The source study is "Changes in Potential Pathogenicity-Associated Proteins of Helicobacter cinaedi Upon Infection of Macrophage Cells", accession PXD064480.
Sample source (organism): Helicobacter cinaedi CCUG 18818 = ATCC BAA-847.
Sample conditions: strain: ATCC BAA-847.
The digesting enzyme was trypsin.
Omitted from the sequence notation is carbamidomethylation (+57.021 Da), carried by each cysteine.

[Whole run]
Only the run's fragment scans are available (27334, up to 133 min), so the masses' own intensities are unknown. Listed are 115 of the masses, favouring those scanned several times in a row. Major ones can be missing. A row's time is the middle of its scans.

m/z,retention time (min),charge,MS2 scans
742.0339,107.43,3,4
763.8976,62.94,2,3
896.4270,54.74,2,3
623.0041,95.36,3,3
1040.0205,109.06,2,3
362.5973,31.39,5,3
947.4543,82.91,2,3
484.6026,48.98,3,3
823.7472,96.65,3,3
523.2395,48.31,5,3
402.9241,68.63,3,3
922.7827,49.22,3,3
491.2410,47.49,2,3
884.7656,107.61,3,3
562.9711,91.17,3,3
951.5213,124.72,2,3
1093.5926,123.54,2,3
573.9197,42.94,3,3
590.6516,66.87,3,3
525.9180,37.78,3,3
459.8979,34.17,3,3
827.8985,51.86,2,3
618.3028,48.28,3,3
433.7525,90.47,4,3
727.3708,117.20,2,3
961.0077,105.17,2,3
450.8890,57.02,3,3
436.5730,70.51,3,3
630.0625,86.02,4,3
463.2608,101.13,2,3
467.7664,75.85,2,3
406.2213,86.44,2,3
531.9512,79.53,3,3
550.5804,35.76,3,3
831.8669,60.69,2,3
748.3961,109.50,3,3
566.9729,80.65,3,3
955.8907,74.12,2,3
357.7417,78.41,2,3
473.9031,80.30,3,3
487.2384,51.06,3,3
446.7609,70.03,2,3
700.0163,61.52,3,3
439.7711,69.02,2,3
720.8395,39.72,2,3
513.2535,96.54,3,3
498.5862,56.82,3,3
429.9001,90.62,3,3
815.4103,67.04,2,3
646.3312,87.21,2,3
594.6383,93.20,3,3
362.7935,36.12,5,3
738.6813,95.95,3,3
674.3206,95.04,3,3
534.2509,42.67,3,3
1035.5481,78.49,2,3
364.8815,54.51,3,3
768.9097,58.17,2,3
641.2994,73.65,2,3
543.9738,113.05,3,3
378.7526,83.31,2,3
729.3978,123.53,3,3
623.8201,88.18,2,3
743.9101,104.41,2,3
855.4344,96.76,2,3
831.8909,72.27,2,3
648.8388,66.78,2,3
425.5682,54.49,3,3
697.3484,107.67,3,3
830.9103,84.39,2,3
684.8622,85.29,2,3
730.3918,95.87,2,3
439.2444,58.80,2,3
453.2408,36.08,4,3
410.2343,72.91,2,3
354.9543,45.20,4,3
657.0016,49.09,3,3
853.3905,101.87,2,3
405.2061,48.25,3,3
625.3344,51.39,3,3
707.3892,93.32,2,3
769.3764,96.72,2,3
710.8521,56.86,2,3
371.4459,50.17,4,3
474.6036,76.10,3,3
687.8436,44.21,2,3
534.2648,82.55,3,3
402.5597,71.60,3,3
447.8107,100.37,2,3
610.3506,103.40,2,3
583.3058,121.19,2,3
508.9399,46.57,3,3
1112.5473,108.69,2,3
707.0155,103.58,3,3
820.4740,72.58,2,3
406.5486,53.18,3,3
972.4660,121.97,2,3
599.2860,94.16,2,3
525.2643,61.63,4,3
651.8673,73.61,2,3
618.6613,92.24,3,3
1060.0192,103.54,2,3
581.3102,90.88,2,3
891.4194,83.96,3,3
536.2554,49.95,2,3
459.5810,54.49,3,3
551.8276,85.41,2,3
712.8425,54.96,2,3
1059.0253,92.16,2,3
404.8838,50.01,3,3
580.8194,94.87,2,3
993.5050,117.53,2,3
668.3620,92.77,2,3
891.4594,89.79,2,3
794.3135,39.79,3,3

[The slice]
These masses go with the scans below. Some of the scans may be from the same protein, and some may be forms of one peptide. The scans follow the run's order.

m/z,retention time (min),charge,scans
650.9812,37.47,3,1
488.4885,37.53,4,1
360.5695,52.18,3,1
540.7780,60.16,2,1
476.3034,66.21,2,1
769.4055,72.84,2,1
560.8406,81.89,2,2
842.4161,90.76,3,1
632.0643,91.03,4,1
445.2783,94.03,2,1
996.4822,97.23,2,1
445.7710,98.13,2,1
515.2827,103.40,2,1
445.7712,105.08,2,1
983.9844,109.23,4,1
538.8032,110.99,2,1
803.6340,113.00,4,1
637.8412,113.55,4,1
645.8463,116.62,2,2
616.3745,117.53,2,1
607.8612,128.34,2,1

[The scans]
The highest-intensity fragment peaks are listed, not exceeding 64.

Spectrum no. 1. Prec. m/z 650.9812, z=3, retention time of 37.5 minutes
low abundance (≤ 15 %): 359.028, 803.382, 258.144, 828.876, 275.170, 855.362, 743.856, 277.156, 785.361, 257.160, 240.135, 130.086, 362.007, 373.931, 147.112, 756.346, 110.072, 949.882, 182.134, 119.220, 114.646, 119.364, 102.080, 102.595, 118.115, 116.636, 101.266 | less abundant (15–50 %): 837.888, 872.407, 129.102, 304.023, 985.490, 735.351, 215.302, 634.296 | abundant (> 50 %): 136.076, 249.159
Possible peptides:
#1 LYSTDEEKIHTTEEQK, 99%
Fragment matches:
  136.076 imm. Y
  249.159 a2+
  837.888 y14++
  872.407 y7+
  129.102 y1-H2O+
  985.490 y8+
  735.351 y6+
  634.296 y5+
  258.144 y2-NH3+
  828.876 y14-H2O++
  275.170 y2+
  743.856 y12++
  277.156 b2+
  785.361 y13-H2O++
  257.160 y2-H2O+
  130.086 y1-NH3+
  147.112 y1+
  110.072 imm. H

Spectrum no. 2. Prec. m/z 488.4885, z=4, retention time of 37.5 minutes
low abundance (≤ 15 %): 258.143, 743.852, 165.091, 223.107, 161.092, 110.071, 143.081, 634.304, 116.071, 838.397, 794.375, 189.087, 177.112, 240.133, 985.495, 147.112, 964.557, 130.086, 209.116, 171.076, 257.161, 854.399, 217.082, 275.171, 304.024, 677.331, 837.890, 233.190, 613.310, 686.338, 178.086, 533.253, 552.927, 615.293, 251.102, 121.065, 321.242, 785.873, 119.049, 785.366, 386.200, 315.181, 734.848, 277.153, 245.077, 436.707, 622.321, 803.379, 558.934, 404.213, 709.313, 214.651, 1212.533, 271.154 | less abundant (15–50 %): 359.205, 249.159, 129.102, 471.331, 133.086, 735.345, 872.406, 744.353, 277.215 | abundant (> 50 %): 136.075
Same neutral mass as scan 1, in a different charge state and at about the same time. Shared peaks include that scan's y1+, y2+, y5+, y6+, y7+, y8+, y12++ and y14++.
Possible peptides:
#1 LYSTDEEKIHTTEEQK, 99%
Fragment matches:
  136.075 imm. Y
  249.159 a2+
  129.102 y1-H2O+
  735.345 y6+
  872.406 y7+
  744.353 y12++ 13C
  258.143 y2-NH3+
  743.852 y12++
  223.107 int YS-CO
  161.092 int ST-CO
  110.071 imm. H
  634.304 y5+
  838.397 y14++ 13C
  794.375 y13++
  189.087 int ST
  985.495 y8+
  147.112 y1+
  130.086 y1-NH3+
  171.076 int ST-H2O
  257.161 y2-H2O+
  854.399 y7-H2O+
  217.082 int TD
  275.171 y2+
  677.331 y11-H2O++
  837.890 y14++
  613.310 y10-NH3++
  686.338 y11++
  533.253 y4+
  251.102 int YS
  785.873 y13-H2O++ 13C
  785.366 y13-H2O++
  386.200 y3-H2O+
  734.848 y12-H2O++
  277.153 b2+
  245.077 int DE
  436.707 y7++
  558.934 y14+++
  404.213 y3+

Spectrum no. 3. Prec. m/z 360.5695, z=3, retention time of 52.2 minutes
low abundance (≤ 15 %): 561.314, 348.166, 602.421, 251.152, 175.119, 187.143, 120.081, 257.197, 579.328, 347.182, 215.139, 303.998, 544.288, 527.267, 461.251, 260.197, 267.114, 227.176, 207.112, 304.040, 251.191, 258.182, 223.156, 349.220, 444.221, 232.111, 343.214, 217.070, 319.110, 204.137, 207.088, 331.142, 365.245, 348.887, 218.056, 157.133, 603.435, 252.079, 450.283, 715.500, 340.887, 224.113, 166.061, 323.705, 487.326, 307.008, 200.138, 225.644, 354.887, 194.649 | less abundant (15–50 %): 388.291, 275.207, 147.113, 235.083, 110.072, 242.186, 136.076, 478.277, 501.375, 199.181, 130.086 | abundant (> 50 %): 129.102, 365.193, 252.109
Possible peptides:
#1 NHLLTLLKK, 99%
Fragment matches:
  129.102 y1-H2O+
  365.193 b3+
  252.109 b2+
  388.291 y3+
  275.207 y2+
  147.113 y1+
  235.083 b2-NH3+
  110.072 imm. H
  242.186 int LK
  478.277 b4+
  501.375 y4+
  199.181 int LL-CO
  130.086 y1-NH3+
  561.314 b5-H2O+
  348.166 b3-NH3+
  602.421 y5+
  251.152 int HL
  187.143 int LT-CO
  257.197 y2-H2O+
  579.328 b5+
  347.182 b3-H2O+
  215.139 int LT
  461.251 b4-NH3+
  227.176 int LL
  251.191 y4++
  258.182 y2-NH3+
  223.156 int HL-CO
  450.283 a4+
  715.500 y6+
  224.113 a2+
  194.649 y3++

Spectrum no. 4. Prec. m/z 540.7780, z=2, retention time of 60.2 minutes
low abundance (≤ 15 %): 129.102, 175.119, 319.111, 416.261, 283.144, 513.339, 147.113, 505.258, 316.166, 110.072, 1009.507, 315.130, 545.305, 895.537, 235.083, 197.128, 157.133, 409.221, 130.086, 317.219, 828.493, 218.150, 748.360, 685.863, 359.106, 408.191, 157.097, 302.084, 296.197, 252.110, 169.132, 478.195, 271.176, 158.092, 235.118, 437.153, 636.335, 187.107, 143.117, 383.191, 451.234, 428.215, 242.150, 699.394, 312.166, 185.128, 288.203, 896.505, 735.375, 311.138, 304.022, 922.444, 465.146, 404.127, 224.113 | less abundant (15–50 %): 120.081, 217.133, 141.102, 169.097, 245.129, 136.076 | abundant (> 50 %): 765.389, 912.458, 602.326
Possible peptides:
#1 APFYGEQIR, 99%
Fragment matches:
  765.389 y6+
  912.458 y7+
  602.326 y5+
  120.081 imm. F
  217.133 int PF-CO
  141.102 a2+
  169.097 b2+
  245.129 int PF
  136.076 imm. Y
  175.119 y1+
  416.261 y3+
  283.144 int FY-CO
  505.258 y8++
  316.166 b3+
  1009.507 y8+
  315.130 int GEQ
  545.305 y4+
  748.360 y6-NH3+
  408.191 int PFY
  478.195 int YGEQ
  271.176 y2-NH3+
  158.092 y1-NH3+
  428.215 int GEQI
  242.150 int QI
  288.203 y2+
  311.138 int FY

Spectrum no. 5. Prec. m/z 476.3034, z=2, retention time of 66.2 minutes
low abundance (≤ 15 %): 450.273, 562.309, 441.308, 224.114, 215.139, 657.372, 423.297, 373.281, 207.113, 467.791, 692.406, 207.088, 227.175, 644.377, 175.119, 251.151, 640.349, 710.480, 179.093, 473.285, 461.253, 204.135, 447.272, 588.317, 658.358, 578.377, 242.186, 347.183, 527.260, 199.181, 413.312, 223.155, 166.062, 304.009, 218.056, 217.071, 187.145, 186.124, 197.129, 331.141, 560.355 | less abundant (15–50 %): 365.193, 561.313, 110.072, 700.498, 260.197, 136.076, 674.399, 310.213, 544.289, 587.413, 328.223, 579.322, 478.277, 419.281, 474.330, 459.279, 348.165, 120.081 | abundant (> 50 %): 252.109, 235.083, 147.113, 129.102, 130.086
Compared with scan 3, the neutral mass is about 128.09 Da lighter. The peaks in common include scan 3's b2+, b3+, b4+, b5+ and y1+. Shifted by that mass: scan 3's y3+ to 260.197 (y2+ here), y4+ to 373.281 (y3+ here), y5+ to 474.330 (y4+ here), y6+ to 587.413 (y5+ here).
Possible peptides:
#1 NHLLTLLK, 99%
Fragment matches:
  252.109 b2+
  235.083 b2-NH3+
  147.113 y1+
  129.102 y1-H2O+
  130.086 y1-NH3+
  365.193 b3+
  561.313 b5-H2O+
  110.072 imm. H
  700.498 y6+
  260.197 y2+
  674.399 b6-H2O+
  310.213 int LLT-H2O
  587.413 y5+
  328.223 int LLT
  579.322 b5+
  478.277 b4+
  419.281 y7++
  474.330 y4+
  348.165 b3-NH3+
  441.308 int LLTL
  224.114 a2+
  215.139 int LT
  373.281 y3+
  467.791 precursor-NH3++
  692.406 b6+
  227.175 int LL
  251.151 int HL
  461.253 b4-NH3+
  242.186 y2-H2O+
  347.183 b3-H2O+
  199.181 int LL-CO
  223.155 int HL-CO
  187.145 int LT-CO
  197.129 int LT-H2O

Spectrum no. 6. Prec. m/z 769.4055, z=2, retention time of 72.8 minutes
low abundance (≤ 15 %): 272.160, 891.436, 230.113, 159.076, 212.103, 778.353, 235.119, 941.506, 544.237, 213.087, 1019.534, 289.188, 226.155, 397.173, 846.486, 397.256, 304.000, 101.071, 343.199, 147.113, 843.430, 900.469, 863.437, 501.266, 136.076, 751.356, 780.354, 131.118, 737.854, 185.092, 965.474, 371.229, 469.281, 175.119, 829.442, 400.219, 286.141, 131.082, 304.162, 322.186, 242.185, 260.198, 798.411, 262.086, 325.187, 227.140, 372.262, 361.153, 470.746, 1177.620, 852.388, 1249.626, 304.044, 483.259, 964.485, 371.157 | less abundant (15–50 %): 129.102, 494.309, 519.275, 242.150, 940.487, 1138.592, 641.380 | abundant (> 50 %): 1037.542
Possible peptides:
#1 SALQTPPSDFPHIK, 99%
Fragment matches:
  1037.542 y9+
  129.102 y1-H2O+
  494.309 y4+
  519.275 y9++
  242.150 int LQ
  940.487 y8+
  1138.592 y10+
  641.380 y5+
  272.160 b3+
  230.113 int QT
  159.076 b2+
  212.103 int QT-H2O
  235.119 int PH
  544.237 int PPSDF
  1019.534 y9-H2O+
  397.173 int PPSD
  397.256 y3+
  101.071 imm. Q
  343.199 int LQT
  147.113 y1+
  843.430 y7+
  501.266 b5+
  185.092 int PS
  400.219 b4+
  131.082 a2+
  242.185 y2-H2O+
  260.198 y2+
  325.187 int LQT-H2O
  470.746 y8++
  1249.626 y11-NH3+
  483.259 b5-H2O+

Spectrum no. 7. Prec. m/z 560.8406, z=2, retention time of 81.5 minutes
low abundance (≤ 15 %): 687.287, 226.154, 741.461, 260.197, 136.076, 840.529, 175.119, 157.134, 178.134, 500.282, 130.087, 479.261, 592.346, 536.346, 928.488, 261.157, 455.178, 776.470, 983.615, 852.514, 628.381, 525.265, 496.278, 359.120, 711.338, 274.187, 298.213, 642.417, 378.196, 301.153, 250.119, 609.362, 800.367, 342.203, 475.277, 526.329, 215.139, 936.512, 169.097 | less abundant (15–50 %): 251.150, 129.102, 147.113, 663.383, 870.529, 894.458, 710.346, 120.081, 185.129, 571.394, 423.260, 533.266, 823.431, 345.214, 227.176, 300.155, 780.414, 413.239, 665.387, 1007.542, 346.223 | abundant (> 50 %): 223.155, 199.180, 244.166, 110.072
Possible peptides:
#1 HILDLALTPK, 99%
Fragment matches:
  223.155 a2+
  244.166 y2+
  110.072 imm. H
  251.150 b2+
  129.102 y1-H2O+
  147.113 y1+
  663.383 b6+
  870.529 y8+
  345.214 y3+
  300.155 int DLA
  413.239 int LDLA
  346.223 b3-H2O+
  226.154 y2-H2O+
  130.087 y1-NH3+
  479.261 b4+
  592.346 b5+
  776.470 b7+
  983.615 y9+
  852.514 y8-H2O+
  642.417 y6+
  342.203 int ILD
Likely co-fragmented peptide: IAIIGQFSSGK [z=2] - b2+ 185.129, b3+ 298.213, y4+ 378.196, y5+ 525.265, y7+ 710.346, y8+ 823.431, y9+ 936.512

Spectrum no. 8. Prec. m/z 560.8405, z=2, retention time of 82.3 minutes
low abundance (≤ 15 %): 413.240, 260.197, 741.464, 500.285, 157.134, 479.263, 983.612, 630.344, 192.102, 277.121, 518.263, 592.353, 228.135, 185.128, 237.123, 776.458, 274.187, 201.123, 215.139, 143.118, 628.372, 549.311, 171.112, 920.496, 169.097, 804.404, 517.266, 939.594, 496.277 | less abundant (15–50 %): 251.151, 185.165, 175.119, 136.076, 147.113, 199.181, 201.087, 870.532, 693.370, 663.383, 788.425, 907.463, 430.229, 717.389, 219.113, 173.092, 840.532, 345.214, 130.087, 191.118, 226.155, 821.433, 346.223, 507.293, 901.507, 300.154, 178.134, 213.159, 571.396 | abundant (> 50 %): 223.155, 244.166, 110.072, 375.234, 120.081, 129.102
Same precursor as scan 7. Shared peaks include that scan's b2+, b4+, b6+, y1+, y2+, y3+, y8+ and y9+.
Possible peptides:
#1 HILDLALTPK, 99%
Fragment matches:
  223.155 a2+
  244.166 y2+
  110.072 imm. H
  129.102 y1-H2O+
  251.151 b2+
  147.113 y1+
  870.532 y8+
  663.383 b6+
  345.214 y3+
  130.087 y1-NH3+
  226.155 y2-H2O+
  346.223 b3-H2O+
  300.154 int DLA
  413.240 int LDLA
  479.263 b4+
  983.612 y9+

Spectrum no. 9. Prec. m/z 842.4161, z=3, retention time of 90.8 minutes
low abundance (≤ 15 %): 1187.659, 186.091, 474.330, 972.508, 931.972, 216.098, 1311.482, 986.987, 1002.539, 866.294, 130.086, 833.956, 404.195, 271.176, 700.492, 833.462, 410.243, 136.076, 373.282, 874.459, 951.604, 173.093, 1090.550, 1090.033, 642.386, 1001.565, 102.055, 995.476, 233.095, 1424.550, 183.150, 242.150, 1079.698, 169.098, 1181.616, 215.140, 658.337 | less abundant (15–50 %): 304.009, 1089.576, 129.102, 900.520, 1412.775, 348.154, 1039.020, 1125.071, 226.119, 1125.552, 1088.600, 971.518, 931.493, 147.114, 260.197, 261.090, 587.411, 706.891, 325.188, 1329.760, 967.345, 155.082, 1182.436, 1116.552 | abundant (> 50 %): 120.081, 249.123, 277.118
Relative to scan 5, this peptide measures about 1573.63 Da heavier. The peaks in common include that scan's y1+, y2+, y3+, y4+, y5+ and y6+.
Possible peptides:
#1 FEATSQNECESYKNHLLTLLK, 99%
Fragment matches:
  120.081 imm. F
  249.123 a2+
  277.118 b2+
  129.102 y1-H2O+
  348.154 b3+
  1039.020 y17++
  1125.071 y19++
  931.493 y15++
  147.114 y1+
  260.197 y2+
  587.411 y5+
  155.082 int AT-H2O
  1116.552 y19-NH3++
  474.330 y4+
  216.098 int SQ
  986.987 y16-NH3++
  130.086 y1-NH3+
  700.492 y6+
  136.076 imm. Y
  373.282 y3+
  874.459 y14++
  951.604 y8+
  173.093 int AT
  102.055 imm. E
  1079.698 y9+
  215.140 int LT

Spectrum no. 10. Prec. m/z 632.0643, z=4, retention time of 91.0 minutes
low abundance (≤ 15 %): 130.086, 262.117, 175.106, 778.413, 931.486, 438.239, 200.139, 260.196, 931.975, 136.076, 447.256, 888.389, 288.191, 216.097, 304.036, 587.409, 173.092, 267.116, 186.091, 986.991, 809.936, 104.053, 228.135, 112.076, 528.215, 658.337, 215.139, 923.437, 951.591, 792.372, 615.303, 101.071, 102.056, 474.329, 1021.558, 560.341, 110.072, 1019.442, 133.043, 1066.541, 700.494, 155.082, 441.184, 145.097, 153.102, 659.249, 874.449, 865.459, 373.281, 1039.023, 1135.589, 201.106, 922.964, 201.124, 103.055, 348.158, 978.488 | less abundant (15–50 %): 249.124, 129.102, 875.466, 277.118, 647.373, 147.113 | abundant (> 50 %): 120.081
Same neutral mass as scan 9, at another charge and at about the same time. Recurring here: that scan's y3+, y4+, y5+, y6+, y8+, y14++, y15++ and y17++.
Possible peptides:
#1 FEATSQNECESYKNHLLTLLK, 99%
Fragment matches:
  120.081 imm. F
  249.124 a2+
  129.102 y1-H2O+
  277.118 b2+
  147.113 y1+
  130.086 y1-NH3+
  931.486 y15++
  260.196 y2+
  136.076 imm. Y
  216.097 int SQ
  587.409 y5+
  173.092 int AT
  986.991 y16-NH3++
  809.936 y13++
  215.139 int LT
  951.591 y8+
  101.071 imm. Q
  102.056 imm. E
  474.329 y4+
  110.072 imm. H
  133.043 imm. C(cam)
  700.494 y6+
  155.082 int AT-H2O
  145.097 int AT-CO
  874.449 y14++
  865.459 y14-H2O++
  373.281 y3+
  1039.023 y17++
  922.964 y15-NH3++
  348.158 b3+

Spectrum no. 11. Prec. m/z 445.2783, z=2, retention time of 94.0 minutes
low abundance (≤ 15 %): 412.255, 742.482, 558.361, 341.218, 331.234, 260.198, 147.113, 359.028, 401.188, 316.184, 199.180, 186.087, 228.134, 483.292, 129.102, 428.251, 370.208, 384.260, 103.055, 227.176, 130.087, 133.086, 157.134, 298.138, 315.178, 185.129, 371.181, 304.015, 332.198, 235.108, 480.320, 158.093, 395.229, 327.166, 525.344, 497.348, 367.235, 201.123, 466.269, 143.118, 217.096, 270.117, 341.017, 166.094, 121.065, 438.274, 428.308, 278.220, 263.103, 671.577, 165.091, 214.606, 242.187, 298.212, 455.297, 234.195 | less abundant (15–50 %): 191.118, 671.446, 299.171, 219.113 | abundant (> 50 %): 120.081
Possible peptides:
#1 FALINALK, 99%
Fragment matches:
  120.081 imm. F
  191.118 a2+
  671.446 y6+
  299.171 int INA
  219.113 b2+
  412.255 int ALIN
  742.482 y7+
  558.361 y5+
  341.218 int LIN
  331.234 y3+
  260.198 y2+
  147.113 y1+
  199.180 int LI-CO
  186.087 int NA
  228.134 int IN
  129.102 y1-H2O+
  428.251 y4-NH3+
  227.176 int LI
  130.087 y1-NH3+
  157.134 int AL-CO
  185.129 int AL
  332.198 b3+
  158.093 int NA-CO
  242.187 y2-H2O+
  298.212 int ALI

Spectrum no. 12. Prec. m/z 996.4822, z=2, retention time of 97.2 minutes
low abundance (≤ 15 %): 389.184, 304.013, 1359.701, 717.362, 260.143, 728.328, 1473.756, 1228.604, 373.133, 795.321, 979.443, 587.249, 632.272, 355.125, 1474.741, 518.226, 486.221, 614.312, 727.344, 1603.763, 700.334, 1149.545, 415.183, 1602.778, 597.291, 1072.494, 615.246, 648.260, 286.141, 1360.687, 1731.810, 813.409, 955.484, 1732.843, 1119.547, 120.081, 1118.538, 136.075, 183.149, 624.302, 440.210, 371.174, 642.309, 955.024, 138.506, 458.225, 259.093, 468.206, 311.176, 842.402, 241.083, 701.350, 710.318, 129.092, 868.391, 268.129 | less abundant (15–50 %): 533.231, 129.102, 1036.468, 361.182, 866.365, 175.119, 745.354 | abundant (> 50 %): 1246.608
Possible peptides:
#1 MKEENLPIGIAFDGDADR picked at isotope +1, 99%
Fragment matches:
  1246.608 y12+
  533.231 y5+
  1036.468 y10+
  361.182 y3+
  866.365 y8+
  175.119 y1+
  745.354 b6+
  389.184 b3+
  1359.701 y13+
  717.362 a6+
  260.143 b2+
  728.328 b6-NH3+
  1228.604 y12-H2O+
  373.133 int EEN
  795.321 y7+
  979.443 y9+
  632.272 b5+
  355.125 int EEN-H2O
  518.226 b4+
  486.221 int EENL
  727.344 b6-H2O+
  1149.545 y11+
  1602.778 y15+
  615.246 b5-NH3+
  648.260 y6+
  1731.810 y16+
  955.484 b8+
  120.081 imm. F
  371.174 b3-H2O+
  259.093 int EE
  842.402 b7+
  241.083 int EE-H2O

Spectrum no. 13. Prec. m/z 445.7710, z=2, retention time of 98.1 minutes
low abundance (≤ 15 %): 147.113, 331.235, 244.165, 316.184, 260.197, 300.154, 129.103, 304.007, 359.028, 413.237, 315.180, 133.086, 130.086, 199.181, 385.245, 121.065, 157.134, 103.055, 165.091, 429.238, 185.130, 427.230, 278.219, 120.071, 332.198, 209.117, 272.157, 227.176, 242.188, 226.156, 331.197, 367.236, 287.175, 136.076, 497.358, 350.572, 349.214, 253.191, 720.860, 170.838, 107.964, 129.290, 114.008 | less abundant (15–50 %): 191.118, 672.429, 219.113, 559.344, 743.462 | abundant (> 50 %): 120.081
Compared with scan 11, this peptide measures about 0.99 Da heavier. Shared peaks include that scan's b2+, b3+, y1+, y2+ and y3+. Moved by the same mass: scan 11's y5+ to 559.344, y6+ to 672.429, y7+ to 743.462.
Possible peptides:
#1 FALIN(deam)ALK, 98%
Fragment matches:
  120.081 imm. F
  191.118 a2+
  672.429 y6+
  219.113 b2+
  559.344 y5+
  743.462 y7+
  147.113 y1+
  331.235 y3+
  260.197 y2+
  300.154 int IN(deam)A
  129.103 y1-H2O+
  413.237 int ALIN(deam)
  130.086 y1-NH3+
  199.181 int LI-CO
  157.134 int AL-CO
  429.238 y4-NH3+
  185.130 int AL
  332.198 b3+
  227.176 int LI
  242.188 y2-H2O+

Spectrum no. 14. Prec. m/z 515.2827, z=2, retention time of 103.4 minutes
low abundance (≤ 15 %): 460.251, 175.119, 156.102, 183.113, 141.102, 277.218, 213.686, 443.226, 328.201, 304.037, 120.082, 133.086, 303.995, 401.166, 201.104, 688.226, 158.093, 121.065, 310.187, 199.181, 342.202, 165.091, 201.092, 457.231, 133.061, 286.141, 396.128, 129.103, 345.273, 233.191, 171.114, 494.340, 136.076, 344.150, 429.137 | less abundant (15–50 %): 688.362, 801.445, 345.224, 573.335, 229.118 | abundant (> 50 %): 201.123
Possible peptides:
#1 DIIDIDGLR, 99%
Fragment matches:
  201.123 a2+
  688.362 y6+
  801.445 y7+
  345.224 y3+
  573.335 y5+
  229.118 b2+
  460.251 y4+
  175.119 y1+
  443.226 y4-NH3+
  328.201 y3-NH3+
  401.166 int DIDG
  158.093 y1-NH3+
  342.202 b3+
  457.231 b4+
  286.141 int IDG
  171.114 int GL

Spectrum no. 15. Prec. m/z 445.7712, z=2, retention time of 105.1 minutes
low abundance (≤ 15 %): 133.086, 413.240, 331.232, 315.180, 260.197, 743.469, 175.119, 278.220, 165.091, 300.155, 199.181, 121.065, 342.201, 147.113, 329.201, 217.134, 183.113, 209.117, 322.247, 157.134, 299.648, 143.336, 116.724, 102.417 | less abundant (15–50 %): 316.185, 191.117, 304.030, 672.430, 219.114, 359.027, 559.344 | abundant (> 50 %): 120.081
Same precursor as scan 13, but 7 min later. Shared peaks include scan 13's b2+, y1+, y2+, y3+, y5+, y6+ and y7+.
Possible peptides:
#1 FALIN(deam)ALK, 98%
Fragment matches:
  120.081 imm. F
  191.117 a2+
  672.430 y6+
  219.114 b2+
  559.344 y5+
  413.240 int ALIN(deam)
  331.232 y3+
  260.197 y2+
  743.469 y7+
  300.155 int IN(deam)A
  342.201 int LIN(deam)
  147.113 y1+

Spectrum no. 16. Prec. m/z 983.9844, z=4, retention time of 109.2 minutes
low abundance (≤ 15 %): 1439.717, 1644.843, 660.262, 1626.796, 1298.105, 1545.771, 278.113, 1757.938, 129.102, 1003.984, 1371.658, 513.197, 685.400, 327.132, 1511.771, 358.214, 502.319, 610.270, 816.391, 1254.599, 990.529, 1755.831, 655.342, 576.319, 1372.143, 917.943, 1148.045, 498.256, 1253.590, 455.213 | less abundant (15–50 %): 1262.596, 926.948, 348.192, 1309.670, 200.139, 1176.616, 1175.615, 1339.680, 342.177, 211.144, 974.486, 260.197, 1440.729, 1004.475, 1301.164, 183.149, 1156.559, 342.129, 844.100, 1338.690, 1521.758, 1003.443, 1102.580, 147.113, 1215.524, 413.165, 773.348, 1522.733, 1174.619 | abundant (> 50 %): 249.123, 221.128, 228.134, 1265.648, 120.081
Possible peptides:
#1 NLNINYTPLFFAPDGTFPNHHPDPSEEKNLHDLK picked at isotope +1, 85%
Fragment matches:
  228.134 b2+
  120.081 imm. F
  1262.596 y22++
  926.948 y32++++
  1309.670 y11+
  200.139 a2+
  342.177 b3+
  260.197 y2+
  1156.559 y20++
  1521.758 y13+
  147.113 y1+
  1298.105 y23++
  129.102 y1-H2O+
  1003.984 y17++
  1371.658 y24++
  358.214 int PLF
  816.391 b7-NH3+
  1254.599 b22++
  655.342 y11++
  576.319 int PLFFA
  1148.045 y20-NH3++
  1253.590 y22-H2O++

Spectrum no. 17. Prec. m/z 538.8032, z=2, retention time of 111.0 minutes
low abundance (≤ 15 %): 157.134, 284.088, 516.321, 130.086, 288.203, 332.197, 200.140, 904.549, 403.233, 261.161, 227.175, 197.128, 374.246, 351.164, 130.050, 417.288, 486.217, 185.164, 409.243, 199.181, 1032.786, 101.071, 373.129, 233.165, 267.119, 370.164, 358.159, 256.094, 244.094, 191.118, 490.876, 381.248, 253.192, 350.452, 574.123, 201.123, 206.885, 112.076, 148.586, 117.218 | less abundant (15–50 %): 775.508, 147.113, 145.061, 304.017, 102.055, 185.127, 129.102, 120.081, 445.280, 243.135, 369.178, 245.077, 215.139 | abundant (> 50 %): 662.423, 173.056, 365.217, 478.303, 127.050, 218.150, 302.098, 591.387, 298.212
Possible peptides:
#1 GDELAILFAK, 99%
Fragment matches:
  662.423 y6+
  173.056 b2+
  365.217 y3+
  478.303 y4+
  218.150 y2+
  302.098 b3+
  591.387 y5+
  298.212 int LAI
  775.508 y7+
  147.113 y1+
  145.061 a2+
  102.055 imm. E
  185.127 int LA
  129.102 y1-H2O+
  120.081 imm. F
  445.280 int AILF
  243.135 int EL
  245.077 int DE
  215.139 int EL-CO
  157.134 int LA-CO
  284.088 b3-H2O+
  130.086 y1-NH3+
  332.197 int LFA
  200.140 y2-H2O+
  904.549 y8+
  261.161 int LF
  227.175 int IL
  374.246 int ILF
  486.217 b5+
  199.181 int IL-CO
  233.165 int LF-CO
  358.159 int DEL
  201.123 y2-NH3+

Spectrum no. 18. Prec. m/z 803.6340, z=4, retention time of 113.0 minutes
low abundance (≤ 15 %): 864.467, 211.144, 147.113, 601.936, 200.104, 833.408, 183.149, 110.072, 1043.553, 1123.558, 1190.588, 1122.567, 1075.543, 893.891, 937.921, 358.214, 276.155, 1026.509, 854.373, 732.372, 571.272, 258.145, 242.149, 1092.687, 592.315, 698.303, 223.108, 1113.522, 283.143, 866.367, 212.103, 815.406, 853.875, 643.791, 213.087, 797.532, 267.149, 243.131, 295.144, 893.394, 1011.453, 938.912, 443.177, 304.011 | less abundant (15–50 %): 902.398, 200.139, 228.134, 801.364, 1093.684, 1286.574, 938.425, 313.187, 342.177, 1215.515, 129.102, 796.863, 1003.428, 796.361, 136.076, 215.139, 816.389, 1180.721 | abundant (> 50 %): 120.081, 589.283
Possible peptides:
#1 NLNINYTPLFFAPDGTFPNHHPDPSEEK, 99%
Fragment matches:
  120.081 imm. F
  589.283 y5+
  902.398 y16++
  200.139 a2+
  228.134 b2+
  801.364 y7+
  1286.574 y11+
  938.425 y8+
  342.177 b3+
  129.102 y1-H2O+
  796.863 y14++ 13C
  796.361 y14++
  136.076 imm. Y
  816.389 b7-NH3+
  211.144 int PL
  147.113 y1+
  601.936 y16+++
  833.408 b7+
  183.149 int PL-CO
  110.072 imm. H
  1043.553 b9+
  893.891 y16-NH3++
  937.921 y17++
  358.214 int PLF
  276.155 y2+
  854.373 y15++ 13C
  732.372 b6+
  571.272 y5-H2O+
  258.145 y2-H2O+
  698.303 int PNHHPD
  212.103 int PN
  815.406 b7-H2O+
  853.875 y15++
  643.791 y11++
  213.087 int PD
  295.144 y5++
  893.394 y16-H2O++
  1011.453 y18++
  443.177 int PSEE

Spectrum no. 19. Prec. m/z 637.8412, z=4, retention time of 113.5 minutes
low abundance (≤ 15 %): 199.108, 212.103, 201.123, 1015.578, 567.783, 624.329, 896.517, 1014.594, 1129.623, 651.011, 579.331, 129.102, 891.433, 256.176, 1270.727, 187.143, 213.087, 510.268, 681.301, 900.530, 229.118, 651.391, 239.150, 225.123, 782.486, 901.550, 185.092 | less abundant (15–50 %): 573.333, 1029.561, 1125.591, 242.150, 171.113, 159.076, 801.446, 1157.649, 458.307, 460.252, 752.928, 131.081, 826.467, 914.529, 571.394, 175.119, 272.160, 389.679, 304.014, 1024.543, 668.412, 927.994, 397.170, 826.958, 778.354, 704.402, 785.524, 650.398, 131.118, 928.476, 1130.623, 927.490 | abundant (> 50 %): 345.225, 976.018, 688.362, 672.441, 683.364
Compared with scan 6, the neutral mass is about 1010.54 Da heavier. Shared peaks include scan 6's b2+ and b3+. Moved by the same mass, divided by the ion's charge: scan 6's y1+ to 1157.649 (y10+ here), y2+ to 1270.727 (y11+ here), y8++ to 976.018 (y17++ here), y9++ to 1024.543 (y18++ here).
Possible peptides:
#1 SALQTPPSDFPHIKDIIDIDGLR, 99%
Fragment matches:
  345.225 y3+
  976.018 y17++
  688.362 y6+
  683.364 y18+++
  573.333 y5+
  1029.561 y9+
  242.150 int LQ
  171.113 int GL
  159.076 b2+
  801.446 y7+
  1157.649 y10+
  460.252 y4+
  752.928 y13++
  131.081 a2+
  826.467 y14++
  914.529 y8+
  175.119 y1+
  272.160 b3+
  1024.543 y18++
  927.994 y16++ 13C
  397.170 int PPSD
  704.402 y12++
  927.490 y16++
  199.108 int TP
  201.123 int DI-CO
  896.517 y8-H2O+
  651.011 y17+++
  579.331 y10++
  1270.727 y11+
  681.301 int PSDFPH
  229.118 int DI
  185.092 int PS
Likely co-fragmented peptide: VRPTLTLDGGDITLLGIR [z=3] - b2+ 256.176, y4+ 458.307, y5+ 571.394, b6+ 668.412, y6+ 672.441, y7+ 785.524, y10+ 1014.594, b11+ 1125.591, y11+ 1129.623

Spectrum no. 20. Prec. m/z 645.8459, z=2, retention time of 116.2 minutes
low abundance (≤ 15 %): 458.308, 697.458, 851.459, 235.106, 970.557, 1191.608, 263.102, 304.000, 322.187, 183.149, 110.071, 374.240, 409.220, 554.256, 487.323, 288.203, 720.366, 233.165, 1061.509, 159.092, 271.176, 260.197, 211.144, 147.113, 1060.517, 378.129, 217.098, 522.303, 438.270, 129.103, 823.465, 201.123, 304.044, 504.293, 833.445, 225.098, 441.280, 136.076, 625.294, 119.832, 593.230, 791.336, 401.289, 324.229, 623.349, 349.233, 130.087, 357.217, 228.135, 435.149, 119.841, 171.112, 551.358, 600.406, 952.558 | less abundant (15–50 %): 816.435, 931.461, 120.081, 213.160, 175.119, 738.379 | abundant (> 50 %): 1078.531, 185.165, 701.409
Possible peptides:
#1 VIFDN(deam)GWGLIR, 99%
Fragment matches:
  1078.531 y9+
  185.165 a2+
  701.409 y6+
  816.435 y7+
  931.461 y8+
  120.081 imm. F
  213.160 b2+
  175.119 y1+
  458.308 y4+
  235.106 int FD-CO
  1191.608 y10+
  263.102 int FD
  288.203 y2+
  1061.509 y9-NH3+
  159.092 imm. W
  271.176 y2-NH3+
  1060.517 y9-H2O+
  378.129 int FDN(deam)
  441.280 y4-NH3+
  401.289 y3+
  435.149 int FDN(deam)G
  171.112 int GL

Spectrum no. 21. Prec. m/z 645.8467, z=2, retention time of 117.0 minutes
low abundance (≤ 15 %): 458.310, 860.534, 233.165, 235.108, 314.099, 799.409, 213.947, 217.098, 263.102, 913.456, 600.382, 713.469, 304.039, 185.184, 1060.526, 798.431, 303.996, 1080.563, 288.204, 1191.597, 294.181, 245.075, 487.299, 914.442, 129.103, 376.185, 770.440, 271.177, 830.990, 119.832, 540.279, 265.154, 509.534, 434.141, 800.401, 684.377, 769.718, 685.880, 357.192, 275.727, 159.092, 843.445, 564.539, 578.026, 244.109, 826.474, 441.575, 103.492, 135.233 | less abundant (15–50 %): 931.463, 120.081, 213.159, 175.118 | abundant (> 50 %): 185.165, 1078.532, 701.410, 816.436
The same precursor as scan 20. Recurring here: that scan's b2+, y1+, y2+, y4+, y6+, y7+, y8+ and y9+.
Possible peptides:
#1 VIFDN(deam)GWGLIR, 99%
Fragment matches:
  185.165 a2+
  1078.532 y9+
  701.410 y6+
  816.436 y7+
  931.463 y8+
  120.081 imm. F
  213.159 b2+
  175.118 y1+
  458.310 y4+
  235.108 int FD-CO
  799.409 y7-NH3+
  263.102 int FD
  913.456 y8-H2O+
  1060.526 y9-H2O+
  288.204 y2+
  914.442 y8-NH3+
  376.185 int IFD
  271.177 y2-NH3+
  684.377 y6-NH3+
  357.192 int WGL
  159.092 imm. W
  244.109 int GW

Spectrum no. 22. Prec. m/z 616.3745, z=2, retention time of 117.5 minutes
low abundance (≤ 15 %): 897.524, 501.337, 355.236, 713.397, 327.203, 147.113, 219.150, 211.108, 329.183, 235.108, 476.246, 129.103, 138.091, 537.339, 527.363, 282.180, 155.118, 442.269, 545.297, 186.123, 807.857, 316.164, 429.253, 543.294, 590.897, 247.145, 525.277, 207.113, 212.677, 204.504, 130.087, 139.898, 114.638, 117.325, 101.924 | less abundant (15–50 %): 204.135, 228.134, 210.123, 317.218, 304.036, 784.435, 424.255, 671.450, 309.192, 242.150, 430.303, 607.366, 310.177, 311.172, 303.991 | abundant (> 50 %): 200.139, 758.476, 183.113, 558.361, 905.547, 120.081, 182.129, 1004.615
Possible peptides:
#1 QVVFSIGALLGK, 99%
Fragment matches:
  200.139 a2+
  758.476 y8+
  558.361 y6+
  905.547 y9+
  120.081 imm. F
  1004.615 y10+
  204.135 y2+
  228.134 b2+
  210.123 b2-H2O+
  317.218 y3+
  784.435 b8-H2O+
  671.450 y7+
  309.192 b3-H2O+
  242.150 int IGA
  430.303 y4+
  607.366 precursor-H2O++
  310.177 b3-NH3+
  897.524 b9-H2O+
  501.337 y5+
  355.236 int IGAL
  713.397 b7-H2O+
  327.203 b3+
  147.113 y1+
  219.150 int VF-CO
  211.108 b2-NH3+
  329.183 int SIGA
  235.108 int FS
  129.103 y1-H2O+
  186.123 y2-H2O+
  543.294 b5-H2O+
  247.145 int VF
  207.113 int FS-CO
  130.087 y1-NH3+

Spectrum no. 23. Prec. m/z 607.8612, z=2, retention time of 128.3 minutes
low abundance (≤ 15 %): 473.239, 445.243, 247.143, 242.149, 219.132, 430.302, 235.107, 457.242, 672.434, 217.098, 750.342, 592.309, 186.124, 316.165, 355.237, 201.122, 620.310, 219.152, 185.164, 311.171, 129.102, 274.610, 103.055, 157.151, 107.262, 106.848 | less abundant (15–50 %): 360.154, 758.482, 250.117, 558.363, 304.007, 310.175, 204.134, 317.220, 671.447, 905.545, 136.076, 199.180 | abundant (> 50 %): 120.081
Against scan 22, the neutral mass is about 17.03 Da lighter. Recurring here: scan 22's y2+, y3+, y4+, y6+, y7+, y8+ and y9+. Moved by the same mass: scan 22's b3+ to 310.175.
Possible peptides:
#1 (pyro)-QVVFSIGALLGK, 99%
Fragment matches:
  120.081 imm. F
  758.482 y8+
  558.363 y6+
  310.175 b3+
  204.134 y2+
  317.220 y3+
  671.447 y7+
  905.545 y9+
  247.143 int VF
  242.149 int IGA
  430.302 y4+
  235.107 int FS
  457.242 b4+
  217.098 int FS-H2O
  186.124 y2-H2O+
  355.237 int IGAL
  201.122 int SI
  129.102 y1-H2O+

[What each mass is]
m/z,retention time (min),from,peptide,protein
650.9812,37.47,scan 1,LYSTDEEKIHTTEEQK,"Phosphoglucomutase/phosphomannomutase, alpha/beta/alpha domain II (A0AAI8MLR7)"
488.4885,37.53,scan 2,LYSTDEEKIHTTEEQK,"Phosphoglucomutase/phosphomannomutase, alpha/beta/alpha domain II (A0AAI8MLR7)"
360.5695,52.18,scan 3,NHLLTLLKK,"Phosphoglucomutase/phosphomannomutase, alpha/beta/alpha domain II (A0AAI8MLR7)"
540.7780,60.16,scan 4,APFYGEQIR,"Phosphoglucomutase/phosphomannomutase, alpha/beta/alpha domain II (A0AAI8MLR7)"
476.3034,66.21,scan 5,NHLLTLLK,"Phosphoglucomutase/phosphomannomutase, alpha/beta/alpha domain II (A0AAI8MLR7)"
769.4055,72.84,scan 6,SALQTPPSDFPHIK,"Phosphoglucomutase/phosphomannomutase, alpha/beta/alpha domain II (A0AAI8MLR7)"
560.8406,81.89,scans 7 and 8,HILDLALTPK,"Phosphoglucomutase/phosphomannomutase, alpha/beta/alpha domain II (A0AAI8MLR7)"
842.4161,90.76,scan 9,FEATSQNECESYKNHLLTLLK,"Phosphoglucomutase/phosphomannomutase, alpha/beta/alpha domain II (A0AAI8MLR7)"
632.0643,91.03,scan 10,FEATSQNECESYKNHLLTLLK,"Phosphoglucomutase/phosphomannomutase, alpha/beta/alpha domain II (A0AAI8MLR7)"
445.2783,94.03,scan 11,FALINALK,"Phosphoglucomutase/phosphomannomutase, alpha/beta/alpha domain II (A0AAI8MLR7)"
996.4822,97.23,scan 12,MKEENLPIGIAFDGDADR picked at isotope +1,"Phosphoglucomutase/phosphomannomutase, alpha/beta/alpha domain II (A0AAI8MLR7)"
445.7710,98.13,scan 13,FALIN(deam)ALK,"Phosphoglucomutase/phosphomannomutase, alpha/beta/alpha domain II (A0AAI8MLR7)"
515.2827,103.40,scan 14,DIIDIDGLR,"Phosphoglucomutase/phosphomannomutase, alpha/beta/alpha domain II (A0AAI8MLR7)"
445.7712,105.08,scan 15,FALIN(deam)ALK,"Phosphoglucomutase/phosphomannomutase, alpha/beta/alpha domain II (A0AAI8MLR7)"
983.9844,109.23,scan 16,NLNINYTPLFFAPDGTFPNHHPDPSEEKNLHDLK picked at isotope +1,"Phosphoglucomutase/phosphomannomutase, alpha/beta/alpha domain II (A0AAI8MLR7)"
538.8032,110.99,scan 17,GDELAILFAK,"Phosphoglucomutase/phosphomannomutase, alpha/beta/alpha domain II (A0AAI8MLR7)"
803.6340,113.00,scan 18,NLNINYTPLFFAPDGTFPNHHPDPSEEK,"Phosphoglucomutase/phosphomannomutase, alpha/beta/alpha domain II (A0AAI8MLR7)"
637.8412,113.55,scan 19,SALQTPPSDFPHIKDIIDIDGLR,"Phosphoglucomutase/phosphomannomutase, alpha/beta/alpha domain II (A0AAI8MLR7)"
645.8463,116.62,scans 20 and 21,VIFDN(deam)GWGLIR,"Phosphoglucomutase/phosphomannomutase, alpha/beta/alpha domain II (A0AAI8MLR7)"
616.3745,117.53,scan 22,QVVFSIGALLGK,"Phosphoglucomutase/phosphomannomutase, alpha/beta/alpha domain II (A0AAI8MLR7)"
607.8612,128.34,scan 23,(pyro)-QVVFSIGALLGK,"Phosphoglucomutase/phosphomannomutase, alpha/beta/alpha domain II (A0AAI8MLR7)"

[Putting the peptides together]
- Scans 1, 2, 3, 4, 5, 6, 7, 8, 9, 10, 11, 12, 13, 14, 15, 16, 17, 18, 19, 20, 21, 22 and 23: 16 peptides of Phosphoglucomutase/phosphomannomutase, alpha/beta/alpha domain II (glmM_1, A0AAI8MLR7). These scans cover residues 21-42, 120-128, 207-240, 243-260, 272-281, 382-439 and 451-472 of its 481 residues.